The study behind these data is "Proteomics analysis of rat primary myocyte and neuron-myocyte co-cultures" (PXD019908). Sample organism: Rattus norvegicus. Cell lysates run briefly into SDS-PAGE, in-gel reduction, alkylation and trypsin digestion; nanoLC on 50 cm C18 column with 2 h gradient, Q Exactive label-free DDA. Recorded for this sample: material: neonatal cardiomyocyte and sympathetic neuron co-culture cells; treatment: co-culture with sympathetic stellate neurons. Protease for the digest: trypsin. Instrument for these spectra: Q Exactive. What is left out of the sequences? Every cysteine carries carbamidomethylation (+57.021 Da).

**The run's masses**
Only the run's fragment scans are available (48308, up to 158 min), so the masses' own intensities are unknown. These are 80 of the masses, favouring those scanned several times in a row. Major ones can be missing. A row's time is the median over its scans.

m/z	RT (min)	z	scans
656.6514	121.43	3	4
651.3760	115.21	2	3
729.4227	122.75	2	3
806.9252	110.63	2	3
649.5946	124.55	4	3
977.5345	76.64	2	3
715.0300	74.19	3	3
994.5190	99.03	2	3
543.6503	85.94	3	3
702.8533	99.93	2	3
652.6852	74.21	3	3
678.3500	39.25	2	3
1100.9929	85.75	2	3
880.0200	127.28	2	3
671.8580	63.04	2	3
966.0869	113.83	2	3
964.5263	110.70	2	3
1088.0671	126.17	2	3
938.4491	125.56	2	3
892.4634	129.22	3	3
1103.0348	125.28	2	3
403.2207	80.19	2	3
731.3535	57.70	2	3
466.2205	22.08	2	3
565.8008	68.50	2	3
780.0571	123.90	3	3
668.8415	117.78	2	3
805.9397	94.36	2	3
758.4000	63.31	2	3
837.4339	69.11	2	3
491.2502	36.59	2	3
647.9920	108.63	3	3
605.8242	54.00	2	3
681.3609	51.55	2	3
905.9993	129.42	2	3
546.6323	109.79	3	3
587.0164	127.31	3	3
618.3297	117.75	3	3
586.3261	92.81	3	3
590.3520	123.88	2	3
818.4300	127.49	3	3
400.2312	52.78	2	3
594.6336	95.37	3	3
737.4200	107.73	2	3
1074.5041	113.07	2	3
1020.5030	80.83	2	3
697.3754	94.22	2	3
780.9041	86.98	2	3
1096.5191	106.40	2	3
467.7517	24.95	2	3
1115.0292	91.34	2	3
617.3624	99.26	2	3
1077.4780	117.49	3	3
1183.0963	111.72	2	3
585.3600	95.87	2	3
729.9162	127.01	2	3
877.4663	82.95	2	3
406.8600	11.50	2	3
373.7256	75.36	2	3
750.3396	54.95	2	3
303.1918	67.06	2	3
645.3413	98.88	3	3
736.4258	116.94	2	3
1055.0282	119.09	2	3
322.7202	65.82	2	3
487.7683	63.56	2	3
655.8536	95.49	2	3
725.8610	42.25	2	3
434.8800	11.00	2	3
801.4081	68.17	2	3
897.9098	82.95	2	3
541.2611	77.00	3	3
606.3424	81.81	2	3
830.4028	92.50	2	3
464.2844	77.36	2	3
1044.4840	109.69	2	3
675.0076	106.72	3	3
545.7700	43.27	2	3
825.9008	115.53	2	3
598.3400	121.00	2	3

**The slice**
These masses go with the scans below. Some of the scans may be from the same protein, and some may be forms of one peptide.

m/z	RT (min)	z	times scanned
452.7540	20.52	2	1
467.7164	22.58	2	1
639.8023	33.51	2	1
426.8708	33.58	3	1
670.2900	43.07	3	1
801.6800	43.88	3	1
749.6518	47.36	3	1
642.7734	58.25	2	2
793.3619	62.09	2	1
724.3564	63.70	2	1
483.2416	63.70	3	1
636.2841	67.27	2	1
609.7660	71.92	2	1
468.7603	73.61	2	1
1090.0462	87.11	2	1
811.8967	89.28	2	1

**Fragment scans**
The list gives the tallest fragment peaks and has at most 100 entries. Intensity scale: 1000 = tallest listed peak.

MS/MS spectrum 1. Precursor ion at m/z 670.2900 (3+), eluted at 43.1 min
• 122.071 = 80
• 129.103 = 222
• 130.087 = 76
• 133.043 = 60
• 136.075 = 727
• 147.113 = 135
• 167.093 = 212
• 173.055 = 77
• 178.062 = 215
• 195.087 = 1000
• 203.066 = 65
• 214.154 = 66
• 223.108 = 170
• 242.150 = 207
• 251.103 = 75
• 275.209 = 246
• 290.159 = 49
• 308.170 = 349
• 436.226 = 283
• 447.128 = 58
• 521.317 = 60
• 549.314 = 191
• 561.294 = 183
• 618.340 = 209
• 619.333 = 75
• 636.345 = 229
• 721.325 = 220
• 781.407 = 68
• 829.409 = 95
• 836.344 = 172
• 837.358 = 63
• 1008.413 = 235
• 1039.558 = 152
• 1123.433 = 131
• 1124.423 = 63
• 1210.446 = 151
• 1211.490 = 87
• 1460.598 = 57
Fragment matches: b2 195.087, imm Y 136.075, b3 308.170, b4 436.226, y2 275.209, y9 1008.413, b6 636.345, y1-18 129.103, y6 721.325, a2 167.093, b6-18 618.340, internal-IQ 242.150, b5 549.314, y5 561.294, y7 836.344, internal-SY-28 223.108, y11 1210.446, y1 147.113, y10 1123.433, internal-DG 173.055, y1-17 130.087, internal-SY 251.103, b7-18 781.407, internal-IQ-28 214.154, internal-SD 203.066, imm C(cam) 133.043, a5 521.317, internal-DCGN 447.128, b3-18 290.159
Proposed sequence: GHIQLSYSDGDDCGNDKK
Confidence: high
Next best: nothing close

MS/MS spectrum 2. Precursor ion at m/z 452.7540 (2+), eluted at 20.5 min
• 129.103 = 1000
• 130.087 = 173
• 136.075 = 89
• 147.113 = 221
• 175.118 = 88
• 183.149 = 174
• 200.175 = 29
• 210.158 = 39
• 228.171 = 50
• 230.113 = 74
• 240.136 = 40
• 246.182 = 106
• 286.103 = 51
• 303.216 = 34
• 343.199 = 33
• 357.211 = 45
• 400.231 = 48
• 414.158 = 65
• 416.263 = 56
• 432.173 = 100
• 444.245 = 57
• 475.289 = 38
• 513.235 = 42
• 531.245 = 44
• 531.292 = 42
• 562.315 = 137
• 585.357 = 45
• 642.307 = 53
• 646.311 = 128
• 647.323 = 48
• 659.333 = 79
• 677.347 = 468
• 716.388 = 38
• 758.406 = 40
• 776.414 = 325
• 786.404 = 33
Fragment matches: y1-18 129.103, y6 677.347, y7 776.414, y1 147.113, y1-17 130.087, y5 562.315, y2 246.182, internal-DSTQ 432.173, b6 659.333, internal-TQ 230.113, p-17(2+) 444.245, b6-17 642.307, b2 228.171, y3-17 357.211, b7 758.406, b2-18 210.158, y4 475.289, b3 343.199, a2 200.175
Proposed sequence: KVDSTQVK
Confidence: fairly high
Next best: nothing close

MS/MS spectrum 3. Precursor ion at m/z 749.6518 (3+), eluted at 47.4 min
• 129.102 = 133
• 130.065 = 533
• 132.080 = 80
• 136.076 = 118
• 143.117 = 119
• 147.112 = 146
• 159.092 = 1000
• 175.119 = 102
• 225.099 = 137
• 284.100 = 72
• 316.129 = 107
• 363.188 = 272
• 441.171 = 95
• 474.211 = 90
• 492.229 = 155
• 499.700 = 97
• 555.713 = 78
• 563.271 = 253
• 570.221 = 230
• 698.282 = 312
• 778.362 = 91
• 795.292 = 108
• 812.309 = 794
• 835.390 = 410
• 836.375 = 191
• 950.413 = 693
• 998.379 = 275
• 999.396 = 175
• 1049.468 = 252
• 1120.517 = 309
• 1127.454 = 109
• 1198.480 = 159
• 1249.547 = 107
Fragment matches: imm W 159.092, b7 812.309, y9 950.413, y8 835.390, b6 698.282, y11 1120.517, b8 998.379, y3 363.188, y5 563.271, y10 1049.468, b5 570.221, b10 1198.480, y4 492.229, y1 147.112, b2 225.099, y1-18 129.102, b9 1127.454, b7-17 795.292, internal-WE 316.129, y12 1249.547, b8(2+) 499.700, b4 441.171, y7 778.362, y4-18 474.211, b9-17(2+) 555.713
Proposed sequence: HSESEQNWEAVDGSQAESEK
Confidence: high
Next best: nothing close

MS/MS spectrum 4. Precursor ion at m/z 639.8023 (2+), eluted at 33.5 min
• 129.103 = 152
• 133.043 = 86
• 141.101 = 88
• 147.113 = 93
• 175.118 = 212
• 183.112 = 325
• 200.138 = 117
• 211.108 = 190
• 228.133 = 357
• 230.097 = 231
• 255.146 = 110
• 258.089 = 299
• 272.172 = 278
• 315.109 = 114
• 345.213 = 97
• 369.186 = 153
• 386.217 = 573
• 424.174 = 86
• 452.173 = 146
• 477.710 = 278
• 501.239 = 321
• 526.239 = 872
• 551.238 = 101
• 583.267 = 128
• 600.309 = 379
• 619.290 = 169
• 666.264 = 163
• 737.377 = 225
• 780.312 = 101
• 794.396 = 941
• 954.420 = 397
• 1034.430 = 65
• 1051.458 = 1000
Fragment matches: y9 1051.458, y7 794.396, y9(2+) 526.239, y3 386.217, y8 954.420, y5 600.309, b2 228.133, y4 501.239, internal-PC 258.089, y2 272.172, y8(2+) 477.710, internal-PC-28 230.097, y6 737.377, y1 175.118, b2-17 211.108, internal-PCGHVD 666.264, y6(2+) 369.186, internal-PCGH 452.173, y10(2+) 583.267, a2 200.138, internal-PCG 315.109, y2-17 255.146, internal-PCGHV 551.238, imm C(cam) 133.043, y9-17 1034.430
Proposed sequence: INPCGHVDNPR
Confidence: high
Next best: nothing close

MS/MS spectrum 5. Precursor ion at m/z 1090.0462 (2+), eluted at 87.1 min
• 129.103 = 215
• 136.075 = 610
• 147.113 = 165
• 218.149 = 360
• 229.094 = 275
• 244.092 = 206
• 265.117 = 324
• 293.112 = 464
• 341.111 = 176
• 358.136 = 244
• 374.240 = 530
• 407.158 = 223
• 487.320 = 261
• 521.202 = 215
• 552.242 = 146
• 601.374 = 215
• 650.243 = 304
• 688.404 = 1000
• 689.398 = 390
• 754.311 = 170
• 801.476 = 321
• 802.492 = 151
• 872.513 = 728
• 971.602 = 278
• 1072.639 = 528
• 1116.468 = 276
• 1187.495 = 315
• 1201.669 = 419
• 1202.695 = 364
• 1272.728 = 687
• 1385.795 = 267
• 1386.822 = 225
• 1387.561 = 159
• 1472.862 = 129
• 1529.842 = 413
Fragment matches: y7 688.404, y9 872.513, y13 1272.728, imm Y 136.075, y4 374.240, y11 1072.639, b2 293.112, y12 1201.669, y16 1529.842, y2 218.149, a2 265.117, y8 801.476, b5 650.243, y10 971.602, internal-NN 229.094, y14 1385.795, y5 487.320, internal-ENN 358.136, b3 407.158, b4 521.202, y1-18 129.103, y6 601.374, internal-EN 244.092, y1 147.113
Proposed sequence: YENNEGSLAETVAISNLGVAK
Confidence: high
Next best: nothing close

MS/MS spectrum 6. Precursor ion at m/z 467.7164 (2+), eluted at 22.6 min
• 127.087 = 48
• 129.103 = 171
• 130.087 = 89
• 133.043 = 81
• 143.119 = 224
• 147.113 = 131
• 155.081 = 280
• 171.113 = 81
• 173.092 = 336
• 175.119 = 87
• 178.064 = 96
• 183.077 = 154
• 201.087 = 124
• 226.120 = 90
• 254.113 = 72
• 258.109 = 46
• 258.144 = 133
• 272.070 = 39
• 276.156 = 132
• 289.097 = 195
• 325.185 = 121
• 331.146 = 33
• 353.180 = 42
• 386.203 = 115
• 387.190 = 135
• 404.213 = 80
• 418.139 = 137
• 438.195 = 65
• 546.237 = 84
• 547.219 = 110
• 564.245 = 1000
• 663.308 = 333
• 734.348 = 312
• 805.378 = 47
Fragment matches: y4 564.245, a2 173.092, y5 663.308, y6 734.348, internal-AV-28 143.119, internal-CQ 289.097, y1-18 129.103, b2-18 183.077, internal-CQE 418.139, y3-17 387.190, y2-18 258.144, y2 276.156, y1 147.113, b2 201.087, y3-18 386.203, y4-17 547.219, y1-17 130.087, y4-18 546.237, internal-AV 171.113, imm C(cam) 133.043, y3 404.213, b3-18 254.113, y7 805.378, internal-QE 258.109, b4-18 353.180, internal-AVC 331.146
Proposed sequence: EAAVCQEK
Confidence: high
Next best: nothing close

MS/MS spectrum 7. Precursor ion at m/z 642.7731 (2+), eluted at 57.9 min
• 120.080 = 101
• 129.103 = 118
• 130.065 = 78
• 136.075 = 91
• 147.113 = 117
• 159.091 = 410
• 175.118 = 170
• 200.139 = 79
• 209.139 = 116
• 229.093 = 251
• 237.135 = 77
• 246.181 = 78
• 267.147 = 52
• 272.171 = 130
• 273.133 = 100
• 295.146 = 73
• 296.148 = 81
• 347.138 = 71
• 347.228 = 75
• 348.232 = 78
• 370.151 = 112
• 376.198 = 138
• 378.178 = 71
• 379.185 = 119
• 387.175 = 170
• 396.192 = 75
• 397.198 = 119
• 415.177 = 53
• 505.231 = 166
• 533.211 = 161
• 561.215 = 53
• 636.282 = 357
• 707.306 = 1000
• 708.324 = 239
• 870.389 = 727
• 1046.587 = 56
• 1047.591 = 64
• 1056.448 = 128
Fragment matches: y6 707.306, y7 870.389, imm W 159.091, y5 636.282, b3 229.093, a4 387.175, y1 175.118, y4 505.231, y3 376.198, y8 1056.448, imm Y 136.075, b4 415.177, b5-17 561.215
Proposed sequence: GGNWYAMENSR
Confidence: high
Next best: nothing close

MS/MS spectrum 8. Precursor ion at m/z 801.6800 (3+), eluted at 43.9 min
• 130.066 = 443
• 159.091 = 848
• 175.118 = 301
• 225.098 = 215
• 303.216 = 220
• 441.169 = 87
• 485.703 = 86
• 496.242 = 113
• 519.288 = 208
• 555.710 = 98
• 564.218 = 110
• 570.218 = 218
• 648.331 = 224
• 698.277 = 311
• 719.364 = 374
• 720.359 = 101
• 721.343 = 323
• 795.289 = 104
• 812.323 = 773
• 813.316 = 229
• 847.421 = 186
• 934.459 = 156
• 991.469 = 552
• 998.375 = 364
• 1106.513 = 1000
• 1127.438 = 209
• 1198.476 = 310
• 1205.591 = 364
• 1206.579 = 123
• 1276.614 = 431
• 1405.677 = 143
Relative to scan 3, this peptide measures about 156.08 Da heavier. The peaks in common include scan 3's b2, b4, b5, b6, b7, b9 and b10. Moved by the same mass: that scan's y5 to 719.364 (y6 here), y7 to 934.459 (y8 here), y8 to 991.469 (y9 here), y9 to 1106.513 (y10 here), y11 to 1276.614 (y12 here).
Fragment matches: y10 1106.513, imm W 159.091, b7 812.323, y9 991.469, y12 1276.614, y6 719.364, y11 1205.591, b6 698.277, b10 1198.476, y1 175.118, y5 648.331, y2 303.216, b5 570.218, b2 225.098, b9 1127.438, y4 519.288, y7 847.421, y8 934.459, y13 1405.677, y9(2+) 496.242, b9(2+) 564.218, b7-17 795.289, b9-17(2+) 555.710, b4 441.169
Proposed sequence: HSESEQNWEAVDGSQAESEKR
Confidence: fairly high
Next best: nothing close

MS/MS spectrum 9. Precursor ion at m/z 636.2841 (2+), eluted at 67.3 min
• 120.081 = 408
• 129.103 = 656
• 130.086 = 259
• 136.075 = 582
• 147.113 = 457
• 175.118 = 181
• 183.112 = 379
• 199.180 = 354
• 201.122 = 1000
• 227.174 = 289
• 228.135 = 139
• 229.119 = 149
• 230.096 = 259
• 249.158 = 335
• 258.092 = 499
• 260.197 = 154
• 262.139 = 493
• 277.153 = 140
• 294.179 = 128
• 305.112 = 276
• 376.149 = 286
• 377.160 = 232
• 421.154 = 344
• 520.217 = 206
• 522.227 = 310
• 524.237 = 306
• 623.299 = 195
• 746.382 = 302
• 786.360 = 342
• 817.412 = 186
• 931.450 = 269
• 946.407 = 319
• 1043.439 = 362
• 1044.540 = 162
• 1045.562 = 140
Fragment matches: a2 201.122, y1-18 129.103, imm Y 136.075, internal-PC 258.092, y2 262.139, y1 147.113, imm F 120.081, y8 1043.439, internal-PCY 421.154, y6 786.360, y7 946.407, y8(2+) 522.227, y4 524.237, internal-PC-28 230.096, y1-17 130.086, y3 377.160, internal-VPCY 520.217, y5 623.299, b2 229.119
Proposed sequence: EVPCYVFDDK
Confidence: high
Next best: nothing close

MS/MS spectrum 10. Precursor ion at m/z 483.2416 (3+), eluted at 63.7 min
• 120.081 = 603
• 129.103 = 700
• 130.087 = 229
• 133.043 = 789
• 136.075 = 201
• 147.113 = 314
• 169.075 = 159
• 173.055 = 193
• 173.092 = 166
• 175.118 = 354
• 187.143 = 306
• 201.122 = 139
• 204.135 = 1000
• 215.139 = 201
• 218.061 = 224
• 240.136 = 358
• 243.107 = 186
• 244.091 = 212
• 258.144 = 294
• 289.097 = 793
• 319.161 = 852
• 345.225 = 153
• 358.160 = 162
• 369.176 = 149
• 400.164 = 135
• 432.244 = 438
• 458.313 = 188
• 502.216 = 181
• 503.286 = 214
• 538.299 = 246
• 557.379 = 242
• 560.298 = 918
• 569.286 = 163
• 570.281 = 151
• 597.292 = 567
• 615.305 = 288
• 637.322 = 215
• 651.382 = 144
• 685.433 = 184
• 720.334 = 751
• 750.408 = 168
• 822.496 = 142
Fragment matches: y2 204.135, y6 560.298, y3 319.161, internal-CGA 289.097, imm C(cam) 133.043, y7 720.334, y1-18 129.103, b5-18 597.292, y4 432.244, b2-18 240.136, y1 147.113, b2 258.144, b5 615.305, y1-17 130.087, internal-CG 218.061, y5 503.286, internal-DG 173.055, b4 502.216, internal-EDL 358.160, b3-18 369.176
Proposed sequence: EKEDLLCGAIDGK
Confidence: high
Next best: nothing close

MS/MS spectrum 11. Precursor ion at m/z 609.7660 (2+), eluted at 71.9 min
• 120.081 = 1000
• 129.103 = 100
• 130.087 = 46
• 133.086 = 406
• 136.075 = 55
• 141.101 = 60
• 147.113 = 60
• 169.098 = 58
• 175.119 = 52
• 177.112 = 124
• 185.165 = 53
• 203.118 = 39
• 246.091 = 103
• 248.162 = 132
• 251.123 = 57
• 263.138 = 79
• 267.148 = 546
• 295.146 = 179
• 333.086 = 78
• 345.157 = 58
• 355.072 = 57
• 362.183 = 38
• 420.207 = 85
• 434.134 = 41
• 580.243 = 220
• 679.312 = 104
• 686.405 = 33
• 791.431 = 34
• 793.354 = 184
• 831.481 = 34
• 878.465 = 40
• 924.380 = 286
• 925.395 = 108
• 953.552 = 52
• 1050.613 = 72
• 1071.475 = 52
Fragment matches: imm F 120.081, a2 267.148, y5 580.243, y7 793.354, b2 295.146, y2 248.162, y6 679.312, internal-MN 246.091, y1-18 129.103, y4 420.207, internal-CGD 333.086, y1 147.113, y9 1071.475, y1-17 130.087, internal-CGDT 434.134
Proposed sequence: FFMNVCGDTK
Confidence: high
Next best: nothing close

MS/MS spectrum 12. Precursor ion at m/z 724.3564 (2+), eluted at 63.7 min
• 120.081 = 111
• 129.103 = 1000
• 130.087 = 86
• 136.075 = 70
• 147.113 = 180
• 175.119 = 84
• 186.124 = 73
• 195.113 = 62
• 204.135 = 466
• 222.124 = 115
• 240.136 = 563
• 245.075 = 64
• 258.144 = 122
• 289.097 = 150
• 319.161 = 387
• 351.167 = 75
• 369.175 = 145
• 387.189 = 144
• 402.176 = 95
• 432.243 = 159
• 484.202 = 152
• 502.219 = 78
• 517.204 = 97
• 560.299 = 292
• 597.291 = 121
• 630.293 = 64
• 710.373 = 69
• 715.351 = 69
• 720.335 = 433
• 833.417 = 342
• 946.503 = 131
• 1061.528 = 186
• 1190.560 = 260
The same neutral mass as scan 10, at another charge and at about the same time. Shared peaks include that scan's b2, b4, y1, y2, y3, y4, y6 and y7.
Fragment matches: y1-18 129.103, b2-18 240.136, y2 204.135, y7 720.335, y3 319.161, y8 833.417, y6 560.299, y11 1190.560, y10 1061.528, y1 147.113, y4 432.243, b4-18 484.202, internal-CGA 289.097, b3-18 369.175, b3 387.189, y9 946.503, b2 258.144, b5-18 597.291, y1-17 130.087, b4 502.219, y2-18 186.124, p-18(2+) 715.351, b6-18 710.373, internal-ED 245.075
Proposed sequence: EKEDLLCGAIDGK
Confidence: high
Next best: nothing close

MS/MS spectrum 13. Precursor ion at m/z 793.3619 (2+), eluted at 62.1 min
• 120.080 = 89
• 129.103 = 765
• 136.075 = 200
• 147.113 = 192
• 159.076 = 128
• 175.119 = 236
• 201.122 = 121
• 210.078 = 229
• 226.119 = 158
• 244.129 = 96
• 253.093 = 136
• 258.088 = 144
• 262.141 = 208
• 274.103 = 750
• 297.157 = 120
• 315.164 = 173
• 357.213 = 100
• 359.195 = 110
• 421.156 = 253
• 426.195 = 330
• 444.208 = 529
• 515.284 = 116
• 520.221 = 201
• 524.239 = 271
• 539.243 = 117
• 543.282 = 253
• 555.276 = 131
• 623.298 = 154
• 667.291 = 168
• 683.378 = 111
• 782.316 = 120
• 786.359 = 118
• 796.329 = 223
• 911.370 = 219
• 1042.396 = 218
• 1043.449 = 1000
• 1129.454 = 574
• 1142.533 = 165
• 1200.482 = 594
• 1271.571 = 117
Against scan 9, this peptide measures about 314.16 Da heavier. The peaks in common include that scan's y1, y2, y4, y5, y6 and y8. Shifted by that mass: scan 9's b2 to 543.282 (b5 here).
Fragment matches: y8 1043.449, y1-18 129.103, b4 444.208, b4-18 426.195, y4 524.239, b5 543.282, internal-PCY 421.156, y2 262.141, internal-VPCY 520.221, imm Y 136.075, y1 147.113, b3 315.164, internal-PCYVF 667.291, y9 1142.533, y5 623.298, a2 159.076, internal-PCYVFD 782.316, b3-18 297.157, y6 786.359, y10 1271.571, a5 515.284, internal-KEV 357.213, y2-18 244.129, imm F 120.080
Proposed sequence: ADKEVPCYVFDDK
Confidence: high
Next best: nothing close
Apparently also in the isolation window: TGDIASMDEQGFCR (2+), giving y1 175.119, b3 274.103, y4 539.243, y7 911.370, y10 1200.482

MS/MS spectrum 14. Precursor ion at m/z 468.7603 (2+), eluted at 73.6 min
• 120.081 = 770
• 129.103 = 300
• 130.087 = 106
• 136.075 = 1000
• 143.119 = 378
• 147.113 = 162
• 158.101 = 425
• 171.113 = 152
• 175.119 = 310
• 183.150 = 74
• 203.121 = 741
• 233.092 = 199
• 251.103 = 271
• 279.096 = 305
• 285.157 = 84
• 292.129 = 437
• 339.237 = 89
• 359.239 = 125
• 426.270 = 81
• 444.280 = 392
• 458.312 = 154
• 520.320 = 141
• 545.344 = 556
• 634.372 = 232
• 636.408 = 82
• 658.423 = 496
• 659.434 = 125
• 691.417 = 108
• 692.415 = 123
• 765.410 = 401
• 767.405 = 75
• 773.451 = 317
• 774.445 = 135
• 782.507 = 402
Fragment matches: imm Y 136.075, y5 545.344, y6 658.423, y7 773.451, y1 175.119, b2 279.096, a2 251.103, y4 458.312, y3 359.239
Proposed sequence: YDLSVLAR
Confidence: high
Next best: nothing close

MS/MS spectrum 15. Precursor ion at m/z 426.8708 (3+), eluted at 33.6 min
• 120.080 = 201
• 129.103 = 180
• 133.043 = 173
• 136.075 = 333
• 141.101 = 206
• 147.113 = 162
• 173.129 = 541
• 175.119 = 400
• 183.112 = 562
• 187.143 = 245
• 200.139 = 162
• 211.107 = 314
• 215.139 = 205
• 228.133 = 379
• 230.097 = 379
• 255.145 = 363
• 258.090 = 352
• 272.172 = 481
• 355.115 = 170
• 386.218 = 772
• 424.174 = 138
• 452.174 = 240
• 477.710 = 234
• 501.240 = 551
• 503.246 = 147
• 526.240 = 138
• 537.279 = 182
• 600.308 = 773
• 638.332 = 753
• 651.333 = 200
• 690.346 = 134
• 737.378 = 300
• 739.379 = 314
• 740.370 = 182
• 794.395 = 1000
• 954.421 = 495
Same neutral mass as scan 4, at another charge and at about the same time. Shared peaks include scan 4's y3, y4, y5, y6, y7, y8, y8(2+) and y9(2+).
Fragment matches: y7 794.395, y5 600.308, y3 386.218, y4 501.240, y8 954.421, y2 272.172, y1 175.119, internal-PC-28 230.097, b2 228.133, y2-17 255.145, internal-PC 258.090, b2-17 211.107, y6 737.378, y8(2+) 477.710, imm C(cam) 133.043, internal-CGH 355.115, a2 200.139, y9(2+) 526.240
Proposed sequence: INPCGHVDNPR
Confidence: high
Next best: nothing close

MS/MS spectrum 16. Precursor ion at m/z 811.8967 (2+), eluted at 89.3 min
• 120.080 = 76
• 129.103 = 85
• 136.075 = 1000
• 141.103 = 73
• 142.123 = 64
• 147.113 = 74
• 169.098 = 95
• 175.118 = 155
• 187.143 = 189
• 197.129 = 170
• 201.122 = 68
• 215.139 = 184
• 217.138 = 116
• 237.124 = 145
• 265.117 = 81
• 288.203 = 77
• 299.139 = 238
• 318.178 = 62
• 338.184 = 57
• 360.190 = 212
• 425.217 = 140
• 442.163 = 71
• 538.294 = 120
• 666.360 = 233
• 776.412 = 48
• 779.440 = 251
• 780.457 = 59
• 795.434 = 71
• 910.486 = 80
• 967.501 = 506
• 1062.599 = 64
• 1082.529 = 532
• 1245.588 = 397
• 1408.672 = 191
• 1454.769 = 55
Fragment matches: imm Y 136.075, y9 1082.529, y8 967.501, y10 1245.588, y6 779.440, y5 666.360, b3-18 360.190, y11 1408.672, a2 187.143, b2 215.139, b2-18 197.129, y1 175.118, internal-TY-28 237.124, y3 425.217, y4 538.294, internal-TY 265.117, y7 910.486, internal-YYD 442.163, internal-LS 201.122, y2 338.184
Proposed sequence: LTYYDGMIQLSYR
Confidence: high
Next best: nothing close

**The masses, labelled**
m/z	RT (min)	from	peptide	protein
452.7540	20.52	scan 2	KVDSTQVK	Igf2r
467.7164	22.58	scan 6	EAAVCQEK	Igf2r
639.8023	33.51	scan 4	INPCGHVDNPR	Igf2r
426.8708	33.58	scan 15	INPCGHVDNPR	Igf2r
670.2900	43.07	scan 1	GHIQLSYSDGDDCGNDKK	Igf2r
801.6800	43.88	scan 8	HSESEQNWEAVDGSQAESEKR	Igf2r
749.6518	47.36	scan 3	HSESEQNWEAVDGSQAESEK	Igf2r
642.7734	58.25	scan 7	GGNWYAMENSR	Igf2r
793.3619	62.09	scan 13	ADKEVPCYVFDDK	Igf2r
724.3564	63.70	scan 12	EKEDLLCGAIDGK	Igf2r
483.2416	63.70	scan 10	EKEDLLCGAIDGK	Igf2r
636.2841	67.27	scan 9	EVPCYVFDDK	Igf2r
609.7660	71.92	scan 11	FFMNVCGDTK	Igf2r
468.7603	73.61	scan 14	YDLSVLAR	Igf2r
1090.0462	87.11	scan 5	YENNEGSLAETVAISNLGVAK	Igf2r
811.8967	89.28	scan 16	LTYYDGMIQLSYR	Igf2r

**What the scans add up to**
- Scans 1, 2, 3, 4, 5, 6, 7, 8, 9, 10, 11, 12, 13, 14, 15 and 16: 14 peptides of Cation-independent mannose-6-phosphate receptor (Igf2r, G3V824). These scans cover residues 61-71, 161-173, 355-364, 371-386, 462-474, 477-505, 553-570, 690-702, 783-793 and 826-846 of its 2481 residues.